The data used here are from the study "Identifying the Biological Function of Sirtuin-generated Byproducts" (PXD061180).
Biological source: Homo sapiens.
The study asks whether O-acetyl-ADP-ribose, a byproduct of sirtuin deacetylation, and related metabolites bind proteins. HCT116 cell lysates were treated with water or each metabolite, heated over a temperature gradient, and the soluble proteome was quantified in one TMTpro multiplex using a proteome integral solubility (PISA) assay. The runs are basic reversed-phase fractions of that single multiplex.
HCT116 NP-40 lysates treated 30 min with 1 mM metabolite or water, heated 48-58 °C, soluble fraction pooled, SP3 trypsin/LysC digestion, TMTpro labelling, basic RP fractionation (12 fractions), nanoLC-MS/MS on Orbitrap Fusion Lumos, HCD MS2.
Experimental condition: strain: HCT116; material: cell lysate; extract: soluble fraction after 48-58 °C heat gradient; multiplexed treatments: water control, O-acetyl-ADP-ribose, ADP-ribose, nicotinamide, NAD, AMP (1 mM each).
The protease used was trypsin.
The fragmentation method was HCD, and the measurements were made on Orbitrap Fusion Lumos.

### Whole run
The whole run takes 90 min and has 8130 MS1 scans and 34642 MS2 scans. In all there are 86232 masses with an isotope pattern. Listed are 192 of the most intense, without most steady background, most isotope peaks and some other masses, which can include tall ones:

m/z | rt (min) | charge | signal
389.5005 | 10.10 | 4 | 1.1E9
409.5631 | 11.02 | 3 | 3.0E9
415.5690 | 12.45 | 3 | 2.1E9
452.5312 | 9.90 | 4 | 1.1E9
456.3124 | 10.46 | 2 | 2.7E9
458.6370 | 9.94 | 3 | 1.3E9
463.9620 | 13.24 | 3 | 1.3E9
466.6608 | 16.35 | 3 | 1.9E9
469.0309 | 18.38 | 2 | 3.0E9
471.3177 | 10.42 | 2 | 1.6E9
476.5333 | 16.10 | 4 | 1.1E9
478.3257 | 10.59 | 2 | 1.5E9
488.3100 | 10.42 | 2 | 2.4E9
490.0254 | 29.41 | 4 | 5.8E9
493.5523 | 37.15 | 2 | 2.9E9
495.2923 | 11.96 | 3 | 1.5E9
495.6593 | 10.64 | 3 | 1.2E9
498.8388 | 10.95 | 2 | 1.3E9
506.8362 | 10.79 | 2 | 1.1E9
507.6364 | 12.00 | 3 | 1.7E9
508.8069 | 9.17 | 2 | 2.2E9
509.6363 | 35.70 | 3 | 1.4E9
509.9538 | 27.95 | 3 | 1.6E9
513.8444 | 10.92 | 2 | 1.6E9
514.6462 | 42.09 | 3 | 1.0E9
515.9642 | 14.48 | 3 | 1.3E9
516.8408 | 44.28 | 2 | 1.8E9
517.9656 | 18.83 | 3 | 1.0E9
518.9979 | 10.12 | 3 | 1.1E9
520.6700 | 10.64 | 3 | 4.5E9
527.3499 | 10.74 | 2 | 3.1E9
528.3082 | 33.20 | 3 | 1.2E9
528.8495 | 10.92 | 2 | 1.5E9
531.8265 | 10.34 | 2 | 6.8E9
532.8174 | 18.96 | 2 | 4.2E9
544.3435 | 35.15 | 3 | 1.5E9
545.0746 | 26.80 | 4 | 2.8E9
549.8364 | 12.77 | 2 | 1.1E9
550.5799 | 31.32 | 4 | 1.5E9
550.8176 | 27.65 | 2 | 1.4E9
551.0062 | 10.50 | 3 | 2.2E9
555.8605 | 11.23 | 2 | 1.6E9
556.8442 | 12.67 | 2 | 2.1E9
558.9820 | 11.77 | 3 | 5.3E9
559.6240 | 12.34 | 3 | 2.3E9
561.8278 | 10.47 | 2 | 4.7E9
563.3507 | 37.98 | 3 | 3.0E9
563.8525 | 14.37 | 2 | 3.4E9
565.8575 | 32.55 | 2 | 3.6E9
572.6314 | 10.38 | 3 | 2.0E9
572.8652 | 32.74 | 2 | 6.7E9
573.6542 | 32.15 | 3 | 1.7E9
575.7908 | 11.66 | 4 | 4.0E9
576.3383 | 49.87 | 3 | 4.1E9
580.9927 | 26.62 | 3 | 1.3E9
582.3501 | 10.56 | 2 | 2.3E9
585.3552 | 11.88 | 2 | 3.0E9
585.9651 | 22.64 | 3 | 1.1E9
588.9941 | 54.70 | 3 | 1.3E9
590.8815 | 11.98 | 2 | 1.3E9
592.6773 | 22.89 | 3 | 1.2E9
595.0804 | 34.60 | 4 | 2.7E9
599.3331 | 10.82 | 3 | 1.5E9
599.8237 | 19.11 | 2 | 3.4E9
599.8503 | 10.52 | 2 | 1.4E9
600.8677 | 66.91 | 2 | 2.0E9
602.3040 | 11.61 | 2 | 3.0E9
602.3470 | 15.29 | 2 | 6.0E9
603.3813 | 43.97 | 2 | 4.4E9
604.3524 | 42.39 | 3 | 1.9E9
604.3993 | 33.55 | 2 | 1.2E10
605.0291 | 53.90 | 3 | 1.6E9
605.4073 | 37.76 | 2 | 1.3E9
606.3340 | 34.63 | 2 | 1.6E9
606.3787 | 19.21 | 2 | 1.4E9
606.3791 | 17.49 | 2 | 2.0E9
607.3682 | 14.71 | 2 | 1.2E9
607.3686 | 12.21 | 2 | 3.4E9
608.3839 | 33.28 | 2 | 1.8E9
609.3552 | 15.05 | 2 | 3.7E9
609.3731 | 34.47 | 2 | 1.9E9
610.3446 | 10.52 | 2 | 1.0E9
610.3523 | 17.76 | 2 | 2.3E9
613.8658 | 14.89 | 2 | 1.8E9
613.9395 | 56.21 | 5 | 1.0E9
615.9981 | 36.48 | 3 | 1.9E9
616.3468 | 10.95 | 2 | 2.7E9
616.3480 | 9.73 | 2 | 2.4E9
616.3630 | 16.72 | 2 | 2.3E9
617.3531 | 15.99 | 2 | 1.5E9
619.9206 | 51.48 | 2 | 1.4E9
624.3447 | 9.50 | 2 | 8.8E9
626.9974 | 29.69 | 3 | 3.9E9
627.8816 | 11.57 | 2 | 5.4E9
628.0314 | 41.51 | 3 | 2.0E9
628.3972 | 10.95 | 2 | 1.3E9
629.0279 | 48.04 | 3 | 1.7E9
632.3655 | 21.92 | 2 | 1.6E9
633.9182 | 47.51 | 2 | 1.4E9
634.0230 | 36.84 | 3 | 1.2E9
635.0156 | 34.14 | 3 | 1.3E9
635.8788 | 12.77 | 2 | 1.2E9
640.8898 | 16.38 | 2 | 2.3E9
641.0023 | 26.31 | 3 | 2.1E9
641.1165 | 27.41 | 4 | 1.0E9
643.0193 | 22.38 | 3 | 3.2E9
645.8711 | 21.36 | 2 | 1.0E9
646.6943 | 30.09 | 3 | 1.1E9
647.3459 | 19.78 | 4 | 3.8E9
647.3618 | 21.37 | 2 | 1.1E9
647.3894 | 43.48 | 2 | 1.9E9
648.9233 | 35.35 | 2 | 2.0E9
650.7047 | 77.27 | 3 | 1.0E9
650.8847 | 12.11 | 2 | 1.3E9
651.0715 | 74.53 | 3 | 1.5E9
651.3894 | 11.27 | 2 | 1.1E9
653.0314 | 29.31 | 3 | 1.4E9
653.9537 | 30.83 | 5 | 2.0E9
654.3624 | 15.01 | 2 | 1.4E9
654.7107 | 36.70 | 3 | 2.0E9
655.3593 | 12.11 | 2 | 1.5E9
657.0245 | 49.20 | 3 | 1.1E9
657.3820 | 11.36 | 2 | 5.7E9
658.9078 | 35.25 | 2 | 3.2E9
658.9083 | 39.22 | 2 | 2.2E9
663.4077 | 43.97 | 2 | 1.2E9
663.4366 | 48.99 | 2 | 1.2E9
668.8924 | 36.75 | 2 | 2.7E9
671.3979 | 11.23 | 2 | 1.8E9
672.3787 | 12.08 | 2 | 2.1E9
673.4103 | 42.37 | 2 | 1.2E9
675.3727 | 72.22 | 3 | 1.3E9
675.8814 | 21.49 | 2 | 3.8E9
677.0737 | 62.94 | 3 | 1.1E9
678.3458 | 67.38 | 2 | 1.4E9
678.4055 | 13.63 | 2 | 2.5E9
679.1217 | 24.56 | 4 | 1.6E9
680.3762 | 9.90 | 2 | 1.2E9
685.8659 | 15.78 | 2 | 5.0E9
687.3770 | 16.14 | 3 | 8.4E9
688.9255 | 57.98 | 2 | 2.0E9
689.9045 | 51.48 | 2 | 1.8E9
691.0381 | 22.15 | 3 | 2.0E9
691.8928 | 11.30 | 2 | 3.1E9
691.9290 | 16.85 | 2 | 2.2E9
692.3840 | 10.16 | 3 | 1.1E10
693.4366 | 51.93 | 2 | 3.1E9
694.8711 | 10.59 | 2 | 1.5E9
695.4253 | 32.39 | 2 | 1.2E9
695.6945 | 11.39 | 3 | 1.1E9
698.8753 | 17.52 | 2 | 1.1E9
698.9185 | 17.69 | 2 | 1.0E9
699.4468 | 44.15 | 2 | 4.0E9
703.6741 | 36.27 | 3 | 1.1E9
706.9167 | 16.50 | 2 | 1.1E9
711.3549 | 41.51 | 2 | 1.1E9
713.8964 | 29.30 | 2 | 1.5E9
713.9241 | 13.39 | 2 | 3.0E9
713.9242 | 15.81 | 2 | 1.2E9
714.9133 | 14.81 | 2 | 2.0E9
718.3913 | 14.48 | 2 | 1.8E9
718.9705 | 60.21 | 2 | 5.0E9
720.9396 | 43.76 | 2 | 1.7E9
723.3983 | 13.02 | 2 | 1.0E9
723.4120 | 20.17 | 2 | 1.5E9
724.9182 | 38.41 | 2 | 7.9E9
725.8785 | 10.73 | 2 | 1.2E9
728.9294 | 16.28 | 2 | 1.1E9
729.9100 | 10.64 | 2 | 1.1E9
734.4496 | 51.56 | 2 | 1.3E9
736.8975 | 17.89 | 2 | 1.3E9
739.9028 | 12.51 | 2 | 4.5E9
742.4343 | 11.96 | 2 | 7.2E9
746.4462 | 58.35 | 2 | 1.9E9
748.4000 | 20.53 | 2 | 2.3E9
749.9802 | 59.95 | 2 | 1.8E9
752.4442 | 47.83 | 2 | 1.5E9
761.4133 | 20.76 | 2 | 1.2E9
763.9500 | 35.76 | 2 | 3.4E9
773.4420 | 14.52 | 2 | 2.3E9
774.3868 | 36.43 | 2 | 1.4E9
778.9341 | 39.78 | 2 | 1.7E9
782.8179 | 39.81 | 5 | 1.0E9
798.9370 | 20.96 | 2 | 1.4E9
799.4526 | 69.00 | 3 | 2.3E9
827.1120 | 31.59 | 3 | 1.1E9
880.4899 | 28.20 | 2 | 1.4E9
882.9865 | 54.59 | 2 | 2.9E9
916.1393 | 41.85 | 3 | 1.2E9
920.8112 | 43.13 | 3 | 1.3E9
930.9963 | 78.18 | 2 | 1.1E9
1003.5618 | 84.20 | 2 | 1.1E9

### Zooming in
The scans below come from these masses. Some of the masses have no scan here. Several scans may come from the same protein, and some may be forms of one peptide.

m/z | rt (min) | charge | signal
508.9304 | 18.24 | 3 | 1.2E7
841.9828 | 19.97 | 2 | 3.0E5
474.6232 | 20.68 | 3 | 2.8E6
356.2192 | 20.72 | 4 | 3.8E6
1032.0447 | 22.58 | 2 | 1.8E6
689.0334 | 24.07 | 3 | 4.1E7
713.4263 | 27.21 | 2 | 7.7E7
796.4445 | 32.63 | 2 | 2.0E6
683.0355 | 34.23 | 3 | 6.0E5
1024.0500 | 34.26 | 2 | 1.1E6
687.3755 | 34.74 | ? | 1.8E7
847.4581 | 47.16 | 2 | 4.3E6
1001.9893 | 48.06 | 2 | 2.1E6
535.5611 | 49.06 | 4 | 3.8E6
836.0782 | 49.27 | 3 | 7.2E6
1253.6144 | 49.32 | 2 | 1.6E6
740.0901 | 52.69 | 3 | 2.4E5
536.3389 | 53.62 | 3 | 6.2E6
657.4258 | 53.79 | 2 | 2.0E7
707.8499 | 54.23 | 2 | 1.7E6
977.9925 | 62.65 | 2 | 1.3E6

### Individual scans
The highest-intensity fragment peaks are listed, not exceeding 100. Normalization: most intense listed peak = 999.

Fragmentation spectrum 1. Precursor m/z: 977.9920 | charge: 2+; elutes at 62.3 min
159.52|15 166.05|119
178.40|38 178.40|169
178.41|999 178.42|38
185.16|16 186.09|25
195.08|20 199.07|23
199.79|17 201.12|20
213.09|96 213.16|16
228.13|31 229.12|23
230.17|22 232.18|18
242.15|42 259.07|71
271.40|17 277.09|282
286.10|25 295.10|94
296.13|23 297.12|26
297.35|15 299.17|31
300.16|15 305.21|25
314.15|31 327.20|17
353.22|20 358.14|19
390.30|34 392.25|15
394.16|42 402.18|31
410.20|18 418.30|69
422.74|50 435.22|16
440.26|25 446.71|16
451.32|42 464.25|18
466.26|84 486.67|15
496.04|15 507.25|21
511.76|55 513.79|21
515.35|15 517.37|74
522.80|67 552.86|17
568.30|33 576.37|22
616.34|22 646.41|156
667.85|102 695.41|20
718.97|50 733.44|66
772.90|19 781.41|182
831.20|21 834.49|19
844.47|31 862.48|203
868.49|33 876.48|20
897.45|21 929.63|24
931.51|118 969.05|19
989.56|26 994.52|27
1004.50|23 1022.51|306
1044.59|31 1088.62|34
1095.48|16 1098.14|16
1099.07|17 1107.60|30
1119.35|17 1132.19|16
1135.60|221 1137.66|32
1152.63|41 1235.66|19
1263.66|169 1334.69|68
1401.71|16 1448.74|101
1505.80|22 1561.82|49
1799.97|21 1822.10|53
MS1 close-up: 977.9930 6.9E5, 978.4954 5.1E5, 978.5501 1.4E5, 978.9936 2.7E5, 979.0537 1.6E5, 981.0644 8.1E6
Proposed peptides:
1. (tmtpro)-LVESEC(cam)LQANLVEM(ox), very high, 99%
Source protein: Thioredoxin domain-containing protein 17 (TXNDC17, Q9BRA2)
Peak identities:
mz,ion
166.05,y1
295.10,y2
394.16,y3
507.25,y4
418.30,b1
517.37,b2
646.41,b3
733.44,b4
862.48,b5
1022.51,b6
1135.60,b7
1263.66,b8
1334.69,b9
1448.74,b10
1561.82,b11
277.09,y2-H2O
844.47,b5-H2O
1004.50,b6-H2O
390.30,a1
834.49,a5
994.52,a6
1107.60,a7
1235.66,a8
299.17,internal ANL
314.15,internal QAN
327.20,internal NLV
402.18,internal C(cam)LQ
305.21,whole tag

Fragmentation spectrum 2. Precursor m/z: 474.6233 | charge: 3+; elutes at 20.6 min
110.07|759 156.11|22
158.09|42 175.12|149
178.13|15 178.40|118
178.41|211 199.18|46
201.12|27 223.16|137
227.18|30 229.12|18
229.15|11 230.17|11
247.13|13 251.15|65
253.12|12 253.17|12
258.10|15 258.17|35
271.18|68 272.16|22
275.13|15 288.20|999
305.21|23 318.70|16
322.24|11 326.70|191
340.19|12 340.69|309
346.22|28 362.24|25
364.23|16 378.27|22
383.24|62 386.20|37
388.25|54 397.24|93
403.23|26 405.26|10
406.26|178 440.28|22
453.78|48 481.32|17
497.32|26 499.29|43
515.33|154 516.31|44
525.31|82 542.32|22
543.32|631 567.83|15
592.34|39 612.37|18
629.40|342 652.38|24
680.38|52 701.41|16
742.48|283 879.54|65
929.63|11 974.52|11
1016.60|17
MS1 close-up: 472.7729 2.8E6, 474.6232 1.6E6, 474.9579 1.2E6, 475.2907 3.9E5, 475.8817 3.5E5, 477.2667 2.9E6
Proposed peptides:
1. (tmtpro)-THHILIDLR, very high, 99%
Source protein: Tumor-associated calcium signal transducer 2 (TACSTD2, P09758)
Peak identities:
mz,ion
175.12,y1
288.20,y2
403.23,y3
516.31,y4
629.40,y5
742.48,y6
879.54,y7
440.28,y7++
1016.60,y8
406.26,b1
543.32,b2
272.16,b2++
680.38,b3
340.69,b3++
397.24,b4++
453.78,b5++
567.83,b7++
158.09,y1-NH3
271.18,y2-NH3
386.20,y3-NH3
612.37,y5-NH3
525.31,b2-H2O
378.27,a1
515.33,a2
652.38,a3
199.18,internal IL-CO
201.12,internal ID-CO
223.16,internal HI-CO
227.18,internal IL
229.12,internal ID
247.13,internal HH-CO
251.15,internal HI
275.13,internal HH
364.23,internal HIL
110.07,H immonium
305.21,whole tag

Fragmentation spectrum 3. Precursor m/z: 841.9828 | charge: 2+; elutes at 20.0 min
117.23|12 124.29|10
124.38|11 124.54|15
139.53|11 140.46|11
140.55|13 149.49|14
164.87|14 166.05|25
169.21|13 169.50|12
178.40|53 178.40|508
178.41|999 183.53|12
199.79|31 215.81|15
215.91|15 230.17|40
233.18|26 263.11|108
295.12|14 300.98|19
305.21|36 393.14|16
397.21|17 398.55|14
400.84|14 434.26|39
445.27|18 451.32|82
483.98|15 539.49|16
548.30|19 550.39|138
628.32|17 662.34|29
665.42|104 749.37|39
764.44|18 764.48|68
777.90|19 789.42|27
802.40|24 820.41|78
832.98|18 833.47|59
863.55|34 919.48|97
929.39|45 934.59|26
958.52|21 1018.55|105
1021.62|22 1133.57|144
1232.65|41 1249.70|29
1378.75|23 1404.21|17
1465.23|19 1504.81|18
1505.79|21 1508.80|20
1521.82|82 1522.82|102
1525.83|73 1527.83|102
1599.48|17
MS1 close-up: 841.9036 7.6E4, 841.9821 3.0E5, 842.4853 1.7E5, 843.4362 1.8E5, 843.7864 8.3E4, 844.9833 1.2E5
Proposed peptides:
1. (tmtpro)-ENNSAVVDVK(tmtpro), very high, 99%
Source protein: Centrosomal protein of 192 kDa (CEP192, Q8TEP8)
Peak identities:
mz,ion
451.32,y1
550.39,y2
665.42,y3
764.48,y4
863.55,y5
934.59,y6
1021.62,y7
1249.70,y9
434.26,b1
548.30,b2
662.34,b3
749.37,b4
820.41,b5
919.48,b6
1018.55,b7
1133.57,b8
1232.65,b9
802.40,b5-H2O
832.98,p-H2O++
833.47,p-NH3++
305.21,whole tag

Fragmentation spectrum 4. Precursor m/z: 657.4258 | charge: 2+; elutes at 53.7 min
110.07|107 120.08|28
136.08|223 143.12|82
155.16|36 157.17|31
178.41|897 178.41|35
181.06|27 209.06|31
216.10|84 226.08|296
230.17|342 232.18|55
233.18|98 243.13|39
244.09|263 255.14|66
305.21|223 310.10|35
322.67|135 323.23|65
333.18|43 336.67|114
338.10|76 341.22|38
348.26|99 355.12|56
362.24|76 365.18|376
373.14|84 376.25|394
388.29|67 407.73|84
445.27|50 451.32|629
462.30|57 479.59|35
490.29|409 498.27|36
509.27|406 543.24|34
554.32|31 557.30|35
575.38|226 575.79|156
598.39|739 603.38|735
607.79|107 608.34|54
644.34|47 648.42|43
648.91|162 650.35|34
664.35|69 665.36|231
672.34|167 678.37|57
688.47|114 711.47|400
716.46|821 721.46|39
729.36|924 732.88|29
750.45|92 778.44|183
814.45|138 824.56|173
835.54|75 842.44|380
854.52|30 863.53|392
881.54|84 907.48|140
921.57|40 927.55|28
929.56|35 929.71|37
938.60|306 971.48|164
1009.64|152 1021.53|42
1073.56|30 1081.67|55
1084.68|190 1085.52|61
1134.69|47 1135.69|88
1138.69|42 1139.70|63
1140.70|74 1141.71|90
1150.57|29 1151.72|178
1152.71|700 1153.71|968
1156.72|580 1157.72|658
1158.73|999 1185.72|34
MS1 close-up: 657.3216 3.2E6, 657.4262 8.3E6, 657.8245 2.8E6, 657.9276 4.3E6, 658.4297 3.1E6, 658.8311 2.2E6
Proposed peptides:
1. (tmtpro)-AGGILFK(tmtpro), high, 95%
Source protein: Chromatin assembly factor 1 subunit A (CHAF1A, Q13111)
Peak identities:
mz,ion
451.32,y1
598.39,y2
711.47,y3
824.56,y4
938.60,y6
376.25,b1
490.29,b3
603.38,b4
716.46,b5
863.53,b6
921.57,y6-NH3
348.26,a1
462.30,a3
575.38,a4
688.47,a5
835.54,a6
648.42,p-H2O++
648.91,p-NH3++
341.22,internal GGIL
120.08,F immonium
305.21,whole tag

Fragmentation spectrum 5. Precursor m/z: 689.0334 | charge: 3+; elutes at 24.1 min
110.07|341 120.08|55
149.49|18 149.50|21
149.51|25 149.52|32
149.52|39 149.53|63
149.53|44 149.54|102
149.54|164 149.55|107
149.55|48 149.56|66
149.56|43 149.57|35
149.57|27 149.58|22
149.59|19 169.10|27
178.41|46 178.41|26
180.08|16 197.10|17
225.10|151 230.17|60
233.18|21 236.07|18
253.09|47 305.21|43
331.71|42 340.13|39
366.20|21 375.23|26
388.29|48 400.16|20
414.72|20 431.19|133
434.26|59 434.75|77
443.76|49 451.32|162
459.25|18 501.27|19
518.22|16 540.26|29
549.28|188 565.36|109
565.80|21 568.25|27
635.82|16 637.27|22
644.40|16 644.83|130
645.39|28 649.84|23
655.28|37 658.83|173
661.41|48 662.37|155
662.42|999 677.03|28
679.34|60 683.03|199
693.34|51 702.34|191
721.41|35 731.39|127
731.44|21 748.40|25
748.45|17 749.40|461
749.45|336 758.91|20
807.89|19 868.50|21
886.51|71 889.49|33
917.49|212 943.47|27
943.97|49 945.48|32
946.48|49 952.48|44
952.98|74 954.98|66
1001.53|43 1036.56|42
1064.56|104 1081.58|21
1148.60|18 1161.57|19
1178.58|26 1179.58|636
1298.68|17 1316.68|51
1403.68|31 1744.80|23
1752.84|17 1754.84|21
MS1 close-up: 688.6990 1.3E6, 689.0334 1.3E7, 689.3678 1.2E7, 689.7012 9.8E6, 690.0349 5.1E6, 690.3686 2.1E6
Proposed peptides:
1. (tmtpro)-EDLSPAFDHSPNK(tmtpro), very high, 99%
Source protein: Tyrosine-protein phosphatase non-receptor type 2 (PTPN2, P17706)
Peak identities:
mz,ion
451.32,y1
565.36,y2
662.42,y3
331.71,y3++
749.45,y4
375.23,y4++
886.51,y5
443.76,y5++
1001.53,y6
501.27,y6++
1148.60,y7
758.91,y11++
434.26,b1
549.28,b2
662.37,b3
749.40,b4
917.49,b6
1064.56,b7
1179.58,b8
658.83,b9++
1403.68,b10
702.34,b10++
807.89,b12++
644.40,y3-H2O
645.39,y3-NH3
731.44,y4-H2O
868.50,y5-H2O
434.75,y5-H2O++
565.80,y7-H2O++
1298.68,y9-H2O
649.84,y9-H2O++
731.39,b4-H2O
1161.57,b8-H2O
693.34,b10-H2O++
721.41,a4
889.49,a6
1036.56,a7
683.03,p-H2O+++
169.10,internal PA
197.10,internal HS-CO
225.10,internal HS
253.09,internal DH
340.13,internal DHS
400.16,internal FDH
431.19,internal PAFD
568.25,internal PAFDH
655.28,internal PAFDHS
110.07,H immonium
120.08,F immonium
305.21,whole tag

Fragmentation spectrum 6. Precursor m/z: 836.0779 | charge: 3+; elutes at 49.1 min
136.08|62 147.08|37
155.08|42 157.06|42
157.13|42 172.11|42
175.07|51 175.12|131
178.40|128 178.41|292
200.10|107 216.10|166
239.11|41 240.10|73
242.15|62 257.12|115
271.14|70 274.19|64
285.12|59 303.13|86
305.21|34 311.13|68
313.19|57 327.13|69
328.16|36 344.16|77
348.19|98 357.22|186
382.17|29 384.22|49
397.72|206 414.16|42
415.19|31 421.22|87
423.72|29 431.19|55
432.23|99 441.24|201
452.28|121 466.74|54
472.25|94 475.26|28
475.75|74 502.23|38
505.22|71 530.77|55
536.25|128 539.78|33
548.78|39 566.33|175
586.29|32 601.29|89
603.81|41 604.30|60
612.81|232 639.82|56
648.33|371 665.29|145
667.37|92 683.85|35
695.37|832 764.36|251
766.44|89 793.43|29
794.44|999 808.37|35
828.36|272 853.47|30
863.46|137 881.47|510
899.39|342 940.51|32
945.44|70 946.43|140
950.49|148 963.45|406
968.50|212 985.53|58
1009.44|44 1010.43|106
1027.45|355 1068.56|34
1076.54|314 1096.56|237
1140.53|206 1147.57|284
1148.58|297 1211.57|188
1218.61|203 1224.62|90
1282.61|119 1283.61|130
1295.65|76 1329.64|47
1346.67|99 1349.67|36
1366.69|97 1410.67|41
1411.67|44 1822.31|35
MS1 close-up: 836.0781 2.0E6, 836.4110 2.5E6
Proposed peptides:
1. (tmtpro)-FNEVSSQQAAIQAYEDM(ox)VR, very high, 99%
Source protein: Ferroptosis suppressor protein 1 (AIFM2, Q9BRQ8)
Peak identities:
mz,ion
175.12,y1
274.19,y2
421.22,y3
536.25,y4
665.29,y5
828.36,y6
899.39,y7
1027.45,y8
1140.53,y9
1211.57,y10
1282.61,y11
1410.67,y12
452.28,b1
566.33,b2
695.37,b3
794.44,b4
881.47,b5
968.50,b6
1096.56,b7
1224.62,b8
1295.65,b9
1366.69,b10
357.22,y3-CH4SO
472.25,y4-CH4SO
601.29,y5-CH4SO
764.36,y6-CH4SO
963.45,y8-CH4SO
1009.44,y8-H2O
1010.43,y8-NH3
505.22,y8-H2O++
1076.54,y9-CH4SO
1147.57,y10-CH4SO
1218.61,y11-CH4SO
1346.67,y12-CH4SO
863.46,b5-H2O
950.49,b6-H2O
1349.67,b10-NH3
667.37,a3
766.44,a4
853.47,a5
940.51,a6
1068.56,a7
147.08,internal SS-CO
157.06,internal SS-H2O
172.11,internal QA-CO
175.07,internal SS
200.10,internal QA
216.10,internal SQ
242.15,internal IQ
257.12,internal QQ
271.14,internal QAA
285.12,internal SSQ-H2O
303.13,internal SSQ
313.19,internal AIQ
328.16,internal QQA
344.16,internal SQQ
384.22,internal QAAI
415.19,internal SQQA
431.19,internal SSQQ
136.08,Y immonium
305.21,whole tag
1148.58,y10-CH4SO iso1
1283.61,y11 iso1
1411.67,y12 iso1

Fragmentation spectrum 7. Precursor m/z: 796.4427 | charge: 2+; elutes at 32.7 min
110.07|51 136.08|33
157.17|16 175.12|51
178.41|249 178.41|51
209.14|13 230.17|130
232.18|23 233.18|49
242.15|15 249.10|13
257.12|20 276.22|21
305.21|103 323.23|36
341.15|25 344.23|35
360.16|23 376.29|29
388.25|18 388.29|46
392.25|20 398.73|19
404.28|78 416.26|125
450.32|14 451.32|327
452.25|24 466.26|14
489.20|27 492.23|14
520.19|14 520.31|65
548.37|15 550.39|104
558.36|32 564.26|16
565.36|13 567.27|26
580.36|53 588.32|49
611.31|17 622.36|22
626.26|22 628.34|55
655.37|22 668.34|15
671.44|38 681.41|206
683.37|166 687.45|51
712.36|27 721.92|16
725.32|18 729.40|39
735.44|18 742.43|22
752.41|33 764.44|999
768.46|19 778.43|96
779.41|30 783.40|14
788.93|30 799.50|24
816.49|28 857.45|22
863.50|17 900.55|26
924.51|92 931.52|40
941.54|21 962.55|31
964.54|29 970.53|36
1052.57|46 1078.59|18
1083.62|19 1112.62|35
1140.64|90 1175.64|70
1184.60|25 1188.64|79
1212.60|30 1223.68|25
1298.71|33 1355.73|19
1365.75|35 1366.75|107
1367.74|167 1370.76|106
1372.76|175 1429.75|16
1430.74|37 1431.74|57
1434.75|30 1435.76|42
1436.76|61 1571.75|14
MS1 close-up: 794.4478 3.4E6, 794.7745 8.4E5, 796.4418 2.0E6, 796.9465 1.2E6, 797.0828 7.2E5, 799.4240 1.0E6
Proposed peptides:
1. (tmtpro)-M(ox)GLIQTPDQLR, high, 90%
Source protein: Tyrosine-protein phosphatase non-receptor type 2 (PTPN2, P17706)
Peak identities:
mz,ion
175.12,y1
416.26,y3
628.34,y5
857.45,y7
970.53,y8
1083.62,y9
1140.64,y10
452.25,b1
622.36,b3
735.44,b4
863.50,b5
964.54,b6
611.31,y5-NH3
712.36,y6-NH3
558.36,b3-CH4SO
671.44,b4-CH4SO
799.50,b5-CH4SO
900.55,b6-CH4SO
1112.62,b8-CH4SO
764.44,p-CH4SO++
305.21,whole tag

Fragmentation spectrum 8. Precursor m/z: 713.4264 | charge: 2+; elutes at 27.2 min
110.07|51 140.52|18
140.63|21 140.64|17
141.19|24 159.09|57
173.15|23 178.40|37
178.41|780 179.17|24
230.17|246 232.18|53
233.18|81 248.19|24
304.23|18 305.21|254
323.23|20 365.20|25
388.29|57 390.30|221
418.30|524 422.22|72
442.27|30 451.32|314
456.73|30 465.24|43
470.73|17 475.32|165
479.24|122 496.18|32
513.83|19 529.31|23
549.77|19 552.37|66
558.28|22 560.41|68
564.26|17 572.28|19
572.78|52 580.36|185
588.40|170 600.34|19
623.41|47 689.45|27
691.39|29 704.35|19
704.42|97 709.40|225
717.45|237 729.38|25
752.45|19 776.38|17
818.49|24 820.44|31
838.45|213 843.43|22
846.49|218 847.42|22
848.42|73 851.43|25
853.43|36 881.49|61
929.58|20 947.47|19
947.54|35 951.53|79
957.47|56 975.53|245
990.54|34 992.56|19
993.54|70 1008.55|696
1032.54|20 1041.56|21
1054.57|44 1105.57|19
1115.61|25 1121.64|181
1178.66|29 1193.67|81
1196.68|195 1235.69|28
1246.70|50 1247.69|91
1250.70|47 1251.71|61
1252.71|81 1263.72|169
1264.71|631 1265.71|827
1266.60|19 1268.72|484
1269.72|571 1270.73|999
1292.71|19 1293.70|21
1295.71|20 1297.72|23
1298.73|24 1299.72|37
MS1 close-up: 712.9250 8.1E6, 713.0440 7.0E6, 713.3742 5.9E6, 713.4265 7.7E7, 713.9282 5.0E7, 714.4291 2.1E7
Proposed peptides:
1. (tmtpro)-IGLEEEK(tmtpro), very high, 99%
Source protein: Tyrosine-protein phosphatase non-receptor type 2 (PTPN2, P17706)
Peak identities:
mz,ion
451.32,y1
580.36,y2
709.40,y3
838.45,y4
951.53,y5
1008.55,y6
418.30,b1
475.32,b2
588.40,b3
717.45,b4
846.49,b5
975.53,b6
691.39,y3-H2O
820.44,y4-H2O
990.54,y6-H2O
390.30,a1
560.41,a3
689.45,a4
818.49,a5
947.54,a6
704.42,p-H2O++
305.21,whole tag

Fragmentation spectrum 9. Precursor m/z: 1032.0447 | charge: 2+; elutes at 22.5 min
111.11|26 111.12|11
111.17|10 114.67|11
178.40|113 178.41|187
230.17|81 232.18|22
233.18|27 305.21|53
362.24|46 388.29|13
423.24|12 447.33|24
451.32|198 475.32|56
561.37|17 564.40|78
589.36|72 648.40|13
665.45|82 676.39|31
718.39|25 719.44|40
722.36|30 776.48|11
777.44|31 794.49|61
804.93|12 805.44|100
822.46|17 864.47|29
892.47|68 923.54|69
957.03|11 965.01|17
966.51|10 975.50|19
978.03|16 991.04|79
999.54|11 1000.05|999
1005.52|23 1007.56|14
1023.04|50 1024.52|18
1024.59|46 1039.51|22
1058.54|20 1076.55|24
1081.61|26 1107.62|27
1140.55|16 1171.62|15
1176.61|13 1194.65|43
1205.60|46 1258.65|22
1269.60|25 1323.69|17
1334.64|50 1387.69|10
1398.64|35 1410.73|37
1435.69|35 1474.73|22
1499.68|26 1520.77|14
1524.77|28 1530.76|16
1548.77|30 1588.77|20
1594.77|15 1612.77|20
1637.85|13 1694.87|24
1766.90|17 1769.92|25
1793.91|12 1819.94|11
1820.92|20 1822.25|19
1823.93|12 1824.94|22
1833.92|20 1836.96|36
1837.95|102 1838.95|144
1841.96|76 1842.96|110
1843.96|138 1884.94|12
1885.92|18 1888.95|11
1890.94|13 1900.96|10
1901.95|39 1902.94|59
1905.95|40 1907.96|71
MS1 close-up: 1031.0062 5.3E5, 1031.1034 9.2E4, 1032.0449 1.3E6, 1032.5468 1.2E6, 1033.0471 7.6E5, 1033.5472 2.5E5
Proposed peptides:
1. (tmtpro)-GLNSESM(ox)TEETLK(tmtpro), very high, 99%
Source protein: Carbamoyl-phosphate synthase [ammonia], mitochondrial (CPS1, P31327)
Peak identities:
mz,ion
451.32,y1
564.40,y2
665.45,y3
794.49,y4
923.54,y5
1024.59,y6
1171.62,y7
1258.65,y8
1387.69,y9
1474.73,y10
1588.77,y11
362.24,b1
475.32,b2
589.36,b3
676.39,b4
805.44,b5
892.47,b6
1039.51,b7
1140.55,b8
1269.60,b9
1398.64,b10
1499.68,b11
1612.77,b12
776.48,y4-H2O
1007.56,y6-NH3
1107.62,y7-CH4SO
1194.65,y8-CH4SO
1323.69,y9-CH4SO
1410.73,y10-CH4SO
1524.77,y11-CH4SO
1637.85,y12-CH4SO
975.50,b7-CH4SO
1076.55,b8-CH4SO
1205.60,b9-CH4SO
1334.64,b10-CH4SO
1435.69,b11-CH4SO
1548.77,b12-CH4SO
1594.77,b12-H2O
447.33,a2
561.37,a3
648.40,a4
777.44,a5
864.47,a6
1000.05,p-CH4SO++
1023.04,p-H2O++
305.21,whole tag

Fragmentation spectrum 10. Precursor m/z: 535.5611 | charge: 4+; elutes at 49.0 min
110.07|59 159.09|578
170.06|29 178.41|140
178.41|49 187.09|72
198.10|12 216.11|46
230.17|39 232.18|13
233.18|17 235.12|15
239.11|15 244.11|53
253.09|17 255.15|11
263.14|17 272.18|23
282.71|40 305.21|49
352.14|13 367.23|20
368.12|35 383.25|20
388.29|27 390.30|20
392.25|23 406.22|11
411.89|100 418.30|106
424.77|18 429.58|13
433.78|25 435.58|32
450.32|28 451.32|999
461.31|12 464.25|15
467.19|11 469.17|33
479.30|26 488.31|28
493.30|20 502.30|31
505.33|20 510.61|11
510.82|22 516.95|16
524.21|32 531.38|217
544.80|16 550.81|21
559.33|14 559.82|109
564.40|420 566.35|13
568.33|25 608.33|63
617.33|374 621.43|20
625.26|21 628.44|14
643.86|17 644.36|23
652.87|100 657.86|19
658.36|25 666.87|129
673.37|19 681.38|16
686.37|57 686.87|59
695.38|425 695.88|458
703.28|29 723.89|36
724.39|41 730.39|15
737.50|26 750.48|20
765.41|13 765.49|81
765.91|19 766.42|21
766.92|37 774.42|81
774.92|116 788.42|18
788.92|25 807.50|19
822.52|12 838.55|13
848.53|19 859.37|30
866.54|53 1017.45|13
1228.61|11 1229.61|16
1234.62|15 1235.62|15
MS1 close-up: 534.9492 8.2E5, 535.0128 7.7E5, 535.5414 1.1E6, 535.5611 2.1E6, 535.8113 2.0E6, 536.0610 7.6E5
Proposed peptides:
1. (tmtpro)-LLPHTHDDVGWLK(tmtpro), very high, 99%
Source protein: Lysosomal alpha-mannosidase (MAN2B1, O00754)
Peak identities:
mz,ion
451.32,y1
564.40,y2
282.71,y2++
750.48,y3
807.50,y4
418.30,b1
531.38,b2
628.44,b3
765.49,b4
383.25,b4++
866.54,b5
433.78,b5++
502.30,b6++
559.82,b7++
617.33,b8++
411.89,b8+++
666.87,b9++
695.38,b10++
788.42,b11++
367.23,y3-NH3++
848.53,b5-H2O
424.77,b5-H2O++
493.30,b6-H2O++
550.81,b7-H2O++
608.33,b8-H2O++
657.86,b9-H2O++
686.37,b10-H2O++
390.30,a1
737.50,a4
838.55,a5
216.11,internal GW-CO
235.12,internal PH
239.11,internal HT
244.11,internal GW
253.09,internal HD
368.12,internal HDD
467.19,internal HDDV
469.17,internal THDD
703.28,internal PHTHDD
110.07,H immonium
159.09,W immonium
305.21,whole tag
658.36,b9-H2O++ iso1
686.87,b10-H2O++ iso1
695.88,b10++ iso1
788.92,b11++ iso1

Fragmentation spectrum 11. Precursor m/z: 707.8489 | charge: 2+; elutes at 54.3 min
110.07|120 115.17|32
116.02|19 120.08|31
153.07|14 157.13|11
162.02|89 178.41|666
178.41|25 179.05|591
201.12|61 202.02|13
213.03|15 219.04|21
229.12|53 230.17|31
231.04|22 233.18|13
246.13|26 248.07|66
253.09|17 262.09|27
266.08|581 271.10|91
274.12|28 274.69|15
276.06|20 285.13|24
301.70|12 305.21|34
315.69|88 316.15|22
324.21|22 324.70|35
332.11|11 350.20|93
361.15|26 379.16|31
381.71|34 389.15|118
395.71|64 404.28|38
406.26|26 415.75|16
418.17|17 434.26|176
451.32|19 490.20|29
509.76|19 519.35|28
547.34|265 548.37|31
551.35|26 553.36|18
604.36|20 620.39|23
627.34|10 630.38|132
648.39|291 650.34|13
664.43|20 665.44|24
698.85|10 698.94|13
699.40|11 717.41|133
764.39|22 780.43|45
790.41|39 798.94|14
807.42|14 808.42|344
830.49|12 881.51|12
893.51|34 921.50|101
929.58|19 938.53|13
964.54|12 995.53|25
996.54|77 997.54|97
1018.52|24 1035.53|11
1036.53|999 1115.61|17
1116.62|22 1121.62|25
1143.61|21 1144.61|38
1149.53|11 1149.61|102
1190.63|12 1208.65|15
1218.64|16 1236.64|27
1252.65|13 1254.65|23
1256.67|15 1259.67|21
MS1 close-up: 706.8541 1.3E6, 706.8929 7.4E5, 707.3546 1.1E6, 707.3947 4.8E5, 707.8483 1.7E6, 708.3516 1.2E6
Proposed peptides:
1. (tmtpro)-ELTC(cam)LDLSC(cam), very high, 99%
Source protein: Leucine-rich repeat-containing protein 42 (LRRC42, Q9Y546)
Peak identities:
mz,ion
179.05,y1
266.08,y2
379.16,y3
434.26,b1
547.34,b2
648.39,b3
808.42,b4
921.50,b5
1036.53,b6
1149.61,b7
1236.64,b8
248.07,y2-H2O
361.15,y3-H2O
630.38,b3-H2O
790.41,b4-H2O
1018.52,b6-H2O
1218.64,b8-H2O
406.26,a1
519.35,a2
620.39,a3
780.43,a4
893.51,a5
1121.62,a7
1208.65,a8
698.85,p-H2O++
201.12,internal LS
229.12,internal LD
246.13,internal C(cam)L-CO
262.09,internal TC(cam)
274.12,internal C(cam)L
316.15,internal DLS
389.15,internal C(cam)LD
490.20,internal TC(cam)LD
305.21,whole tag

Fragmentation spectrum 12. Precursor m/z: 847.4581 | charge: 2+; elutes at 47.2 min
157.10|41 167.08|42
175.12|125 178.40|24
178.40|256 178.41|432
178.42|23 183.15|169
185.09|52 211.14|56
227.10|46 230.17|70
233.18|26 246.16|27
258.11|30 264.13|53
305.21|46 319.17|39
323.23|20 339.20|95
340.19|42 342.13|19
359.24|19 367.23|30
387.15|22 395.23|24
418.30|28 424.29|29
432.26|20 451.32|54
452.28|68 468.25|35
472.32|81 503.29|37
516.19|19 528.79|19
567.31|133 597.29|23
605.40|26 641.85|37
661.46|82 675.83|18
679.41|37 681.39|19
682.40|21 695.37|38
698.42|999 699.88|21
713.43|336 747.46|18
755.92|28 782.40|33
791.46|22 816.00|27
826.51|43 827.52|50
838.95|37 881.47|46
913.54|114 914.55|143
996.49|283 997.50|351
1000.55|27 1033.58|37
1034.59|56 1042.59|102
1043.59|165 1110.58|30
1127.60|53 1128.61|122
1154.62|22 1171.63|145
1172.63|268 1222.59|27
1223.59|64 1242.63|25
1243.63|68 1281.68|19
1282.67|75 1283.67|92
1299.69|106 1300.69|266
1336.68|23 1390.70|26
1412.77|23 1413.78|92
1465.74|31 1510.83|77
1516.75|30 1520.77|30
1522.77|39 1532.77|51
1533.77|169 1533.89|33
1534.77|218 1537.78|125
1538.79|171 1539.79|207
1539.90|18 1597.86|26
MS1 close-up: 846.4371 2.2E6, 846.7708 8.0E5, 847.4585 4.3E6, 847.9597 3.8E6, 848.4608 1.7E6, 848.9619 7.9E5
Proposed peptides:
1. (tmtpro)-FDQSVDPEIIAR, very high, 99%
Source protein: ATP-dependent zinc metalloprotease YME1L1 (YME1L1, Q96TA2)
Peak identities:
mz,ion
175.12,y1
246.16,y2
359.24,y3
472.32,y4
698.42,y6
1127.60,y10
1242.63,y11
452.28,b1
567.31,b2
695.37,b3
782.40,b4
881.47,b5
996.49,b6
1222.59,b8
681.39,y6-NH3
1110.58,y10-NH3
424.29,a1
340.19,internal PEI
342.13,internal DPE
305.21,whole tag
997.50,b6 iso1

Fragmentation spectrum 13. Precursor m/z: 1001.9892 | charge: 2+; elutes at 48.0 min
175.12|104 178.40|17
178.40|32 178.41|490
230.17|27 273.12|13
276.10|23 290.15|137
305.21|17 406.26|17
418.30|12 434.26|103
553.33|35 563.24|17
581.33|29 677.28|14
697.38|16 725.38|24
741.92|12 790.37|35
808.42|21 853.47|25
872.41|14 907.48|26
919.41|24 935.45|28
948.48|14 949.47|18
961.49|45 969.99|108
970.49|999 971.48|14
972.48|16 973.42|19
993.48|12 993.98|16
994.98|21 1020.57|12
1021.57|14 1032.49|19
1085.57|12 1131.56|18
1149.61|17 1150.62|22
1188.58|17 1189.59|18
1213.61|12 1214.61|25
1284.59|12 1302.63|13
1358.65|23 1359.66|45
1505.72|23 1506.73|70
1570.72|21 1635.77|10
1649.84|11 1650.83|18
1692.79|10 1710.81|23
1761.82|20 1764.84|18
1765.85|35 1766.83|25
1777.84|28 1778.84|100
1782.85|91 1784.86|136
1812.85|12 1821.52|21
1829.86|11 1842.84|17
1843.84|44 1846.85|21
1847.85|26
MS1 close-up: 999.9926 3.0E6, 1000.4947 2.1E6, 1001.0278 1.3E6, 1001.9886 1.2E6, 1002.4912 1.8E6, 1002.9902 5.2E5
Proposed peptides:
1. (tmtpro)-EFGSM(ox)VLELNASDDR, very high, 99%
Source protein: Replication factor C subunit 5 (RFC5, P40937)
Peak identities:
mz,ion
175.12,y1
290.15,y2
563.24,y5
677.28,y6
790.37,y7
919.41,y8
1032.49,y9
1131.56,y10
434.26,b1
581.33,b2
725.38,b4
872.41,b5
971.48,b6
1213.61,b8
273.12,y2-NH3
1214.61,y11-CH4SO
1358.65,y13-CH4SO
1505.72,y14-CH4SO
808.42,b5-CH4SO
907.48,b6-CH4SO
1020.57,b7-CH4SO
1149.61,b8-CH4SO
1649.84,b13-CH4SO
406.26,a1
553.33,a2
697.38,a4
969.99,p-CH4SO++
993.48,p-NH3++
305.21,whole tag
972.48,b6 iso1
993.98,p-NH3++ iso1
1021.57,b7-CH4SO iso1
1150.62,b8-CH4SO iso1
1650.83,b13-CH4SO iso1

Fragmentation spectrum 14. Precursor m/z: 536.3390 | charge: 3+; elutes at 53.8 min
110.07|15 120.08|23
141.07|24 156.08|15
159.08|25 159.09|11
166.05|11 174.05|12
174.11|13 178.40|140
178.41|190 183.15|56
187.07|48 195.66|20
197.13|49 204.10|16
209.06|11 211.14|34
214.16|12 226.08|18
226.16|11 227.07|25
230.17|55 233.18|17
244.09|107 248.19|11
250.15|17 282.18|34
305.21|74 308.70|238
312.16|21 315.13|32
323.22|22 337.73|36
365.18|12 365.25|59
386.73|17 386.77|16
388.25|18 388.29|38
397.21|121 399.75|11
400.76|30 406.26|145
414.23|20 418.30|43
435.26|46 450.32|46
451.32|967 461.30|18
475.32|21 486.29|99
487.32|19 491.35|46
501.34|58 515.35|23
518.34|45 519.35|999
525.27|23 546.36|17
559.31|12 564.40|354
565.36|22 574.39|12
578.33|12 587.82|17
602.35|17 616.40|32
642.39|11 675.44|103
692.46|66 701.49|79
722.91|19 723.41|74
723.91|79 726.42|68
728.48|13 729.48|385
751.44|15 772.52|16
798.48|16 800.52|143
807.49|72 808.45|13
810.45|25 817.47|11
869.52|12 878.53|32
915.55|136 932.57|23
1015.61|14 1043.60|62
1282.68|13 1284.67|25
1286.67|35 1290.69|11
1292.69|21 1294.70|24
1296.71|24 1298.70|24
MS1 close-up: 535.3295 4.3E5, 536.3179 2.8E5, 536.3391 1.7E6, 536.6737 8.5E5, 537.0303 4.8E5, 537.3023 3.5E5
Proposed peptides:
1. (tmtpro)-TLPLADQIK(tmtpro), very high, 99%
Source protein: DNA-directed RNA polymerase III subunit RPC5 (POLR3E, Q9NVU0)
Peak identities:
mz,ion
451.32,y1
226.16,y1++
564.40,y2
692.46,y3
807.49,y4
878.53,y5
406.26,b1
519.35,b2
616.40,b3
729.48,b4
800.52,b5
915.55,b6
1043.60,b7
675.44,y3-NH3
501.34,b2-H2O
491.35,a2
701.49,a4
772.52,a5
1015.61,a7
159.08,internal AD-CO
183.15,internal LP-CO
187.07,internal AD
211.14,internal LP
244.09,internal DQ
282.18,internal PLA
315.13,internal ADQ
397.21,internal PLAD
525.27,internal PLADQ
305.21,whole tag

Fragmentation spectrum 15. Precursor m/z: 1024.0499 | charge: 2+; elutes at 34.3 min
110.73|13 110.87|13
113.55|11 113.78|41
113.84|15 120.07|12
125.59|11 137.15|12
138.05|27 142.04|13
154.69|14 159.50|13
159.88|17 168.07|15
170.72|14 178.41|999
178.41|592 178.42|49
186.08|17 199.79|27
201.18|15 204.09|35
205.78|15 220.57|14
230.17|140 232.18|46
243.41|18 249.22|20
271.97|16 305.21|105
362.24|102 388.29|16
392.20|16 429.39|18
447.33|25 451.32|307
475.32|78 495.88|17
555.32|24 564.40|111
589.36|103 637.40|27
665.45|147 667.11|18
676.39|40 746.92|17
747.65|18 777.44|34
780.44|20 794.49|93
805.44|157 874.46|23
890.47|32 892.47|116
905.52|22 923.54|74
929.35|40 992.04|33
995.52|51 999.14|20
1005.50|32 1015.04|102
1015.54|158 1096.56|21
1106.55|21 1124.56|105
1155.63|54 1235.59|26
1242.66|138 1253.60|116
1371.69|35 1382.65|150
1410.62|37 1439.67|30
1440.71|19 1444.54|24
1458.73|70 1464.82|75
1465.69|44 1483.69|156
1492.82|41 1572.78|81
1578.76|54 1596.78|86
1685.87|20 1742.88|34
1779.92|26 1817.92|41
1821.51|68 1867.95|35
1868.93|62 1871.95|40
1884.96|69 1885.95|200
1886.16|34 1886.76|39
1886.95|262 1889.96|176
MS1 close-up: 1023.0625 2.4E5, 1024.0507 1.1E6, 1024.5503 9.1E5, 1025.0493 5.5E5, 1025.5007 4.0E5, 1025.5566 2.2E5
Relative to scan 9, the neutral mass is about 15.99 Da lighter. Recurring here: scan 9's b4, b5, b6, y1, y2, y3, y4 and y5. Moved by the same mass: that scan's b8 to 1124.56, b9 to 1253.60, b10 to 1382.65, b11 to 1483.69, b12 to 1596.78.
Proposed peptides:
1. (tmtpro)-GLNSESMTEETLK(tmtpro), very high, 99%
Source protein: Carbamoyl-phosphate synthase [ammonia], mitochondrial (CPS1, P31327)
Peak identities:
mz,ion
451.32,y1
564.40,y2
665.45,y3
794.49,y4
923.54,y5
1155.63,y7
1242.66,y8
1371.69,y9
1458.73,y10
1572.78,y11
1685.87,y12
362.24,b1
475.32,b2
589.36,b3
676.39,b4
805.44,b5
892.47,b6
1124.56,b8
1253.60,b9
1382.65,b10
1483.69,b11
1596.78,b12
905.52,y5-H2O
1440.71,y10-H2O
874.46,b6-H2O
1005.50,b7-H2O
1106.55,b8-H2O
1235.59,b9-H2O
1465.69,b11-H2O
1578.76,b12-H2O
447.33,a2
777.44,a5
1096.56,a8
1015.04,p-H2O++
1015.54,p-NH3++
305.21,whole tag

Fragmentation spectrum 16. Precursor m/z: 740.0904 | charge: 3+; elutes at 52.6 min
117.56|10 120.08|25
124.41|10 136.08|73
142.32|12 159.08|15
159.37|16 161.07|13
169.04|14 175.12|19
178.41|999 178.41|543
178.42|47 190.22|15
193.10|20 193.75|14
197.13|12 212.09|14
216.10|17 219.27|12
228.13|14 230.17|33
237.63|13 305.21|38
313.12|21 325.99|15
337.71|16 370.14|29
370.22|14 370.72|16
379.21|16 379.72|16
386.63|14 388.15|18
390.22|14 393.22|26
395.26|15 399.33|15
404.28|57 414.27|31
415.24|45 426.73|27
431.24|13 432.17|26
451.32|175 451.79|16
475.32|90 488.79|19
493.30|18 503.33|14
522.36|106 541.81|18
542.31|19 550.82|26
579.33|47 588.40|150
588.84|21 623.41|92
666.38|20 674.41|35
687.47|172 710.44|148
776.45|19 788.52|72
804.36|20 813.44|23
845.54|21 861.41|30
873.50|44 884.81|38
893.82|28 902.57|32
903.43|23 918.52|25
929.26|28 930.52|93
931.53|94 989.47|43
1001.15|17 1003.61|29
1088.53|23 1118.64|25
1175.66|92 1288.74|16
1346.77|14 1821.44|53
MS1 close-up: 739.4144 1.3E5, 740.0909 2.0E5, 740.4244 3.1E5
Proposed peptides:
1. (tmtpro)-VAIVTGGTDGIGYSTAK(tmtpro), very high, 99%
Source protein: Polyprenol dehydrogenase (DHRSX, Q8N5I4)
Peak identities:
mz,ion
451.32,y1
522.36,y2
623.41,y3
710.44,y4
873.50,y5
930.52,y6
550.82,y8++
404.28,b1
475.32,b2
588.40,b3
687.47,b4
788.52,b5
845.54,b6
902.57,b7
1003.61,b8
1118.64,b9
1175.66,b10
1288.74,b11
541.81,y8-H2O++
216.10,internal TGG
228.13,internal GIG
136.08,Y immonium
305.21,whole tag
542.31,y8-H2O++ iso1
931.53,y6 iso1

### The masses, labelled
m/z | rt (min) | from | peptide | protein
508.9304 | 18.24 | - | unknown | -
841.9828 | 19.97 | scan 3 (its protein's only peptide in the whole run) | (tmtpro)-ENNSAVVDVK(tmtpro) | CEP192 (rests on one peptide)
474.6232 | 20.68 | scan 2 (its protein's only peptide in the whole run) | (tmtpro)-THHILIDLR | TACSTD2 (rests on one peptide)
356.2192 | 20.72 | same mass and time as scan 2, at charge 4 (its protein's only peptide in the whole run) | (tmtpro)-THHILIDLR | TACSTD2 (rests on one peptide)
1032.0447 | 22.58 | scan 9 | (tmtpro)-GLNSESM(ox)TEETLK(tmtpro) | CPS1
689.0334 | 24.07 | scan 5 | (tmtpro)-EDLSPAFDHSPNK(tmtpro) | PTPN2
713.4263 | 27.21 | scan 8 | (tmtpro)-IGLEEEK(tmtpro) | PTPN2
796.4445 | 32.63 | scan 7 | (tmtpro)-M(ox)GLIQTPDQLR | PTPN2
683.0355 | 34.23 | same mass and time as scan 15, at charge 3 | (tmtpro)-GLNSESMTEETLK(tmtpro) | CPS1
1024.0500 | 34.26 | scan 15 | (tmtpro)-GLNSESMTEETLK(tmtpro) | CPS1
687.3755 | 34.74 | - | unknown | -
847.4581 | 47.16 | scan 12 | (tmtpro)-FDQSVDPEIIAR | YME1L1
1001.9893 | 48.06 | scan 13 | (tmtpro)-EFGSM(ox)VLELNASDDR | RFC5
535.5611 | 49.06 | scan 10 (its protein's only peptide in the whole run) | (tmtpro)-LLPHTHDDVGWLK(tmtpro) | MAN2B1 (rests on one peptide)
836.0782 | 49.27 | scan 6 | (tmtpro)-FNEVSSQQAAIQAYEDM(ox)VR | AIFM2
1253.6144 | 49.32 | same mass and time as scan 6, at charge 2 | (tmtpro)-FNEVSSQQAAIQAYEDM(ox)VR | AIFM2
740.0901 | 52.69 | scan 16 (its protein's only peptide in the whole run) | (tmtpro)-VAIVTGGTDGIGYSTAK(tmtpro) | DHRSX (rests on one peptide)
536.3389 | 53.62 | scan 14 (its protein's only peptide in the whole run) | (tmtpro)-TLPLADQIK(tmtpro) | POLR3E (rests on one peptide)
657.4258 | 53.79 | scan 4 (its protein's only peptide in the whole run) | (tmtpro)-AGGILFK(tmtpro) | CHAF1A (rests on one peptide)
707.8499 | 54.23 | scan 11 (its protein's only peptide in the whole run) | (tmtpro)-ELTC(cam)LDLSC(cam) | LRRC42 (rests on one peptide)
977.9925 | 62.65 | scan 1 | (tmtpro)-LVESEC(cam)LQANLVEM(ox) | TXNDC17

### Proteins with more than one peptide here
- Scans 5, 7 and 8: 3 peptides of Tyrosine-protein phosphatase non-receptor type 2 (PTPN2, P17706). These scans cover residues 256-266, 295-307 and 318-324 of its 415 residues.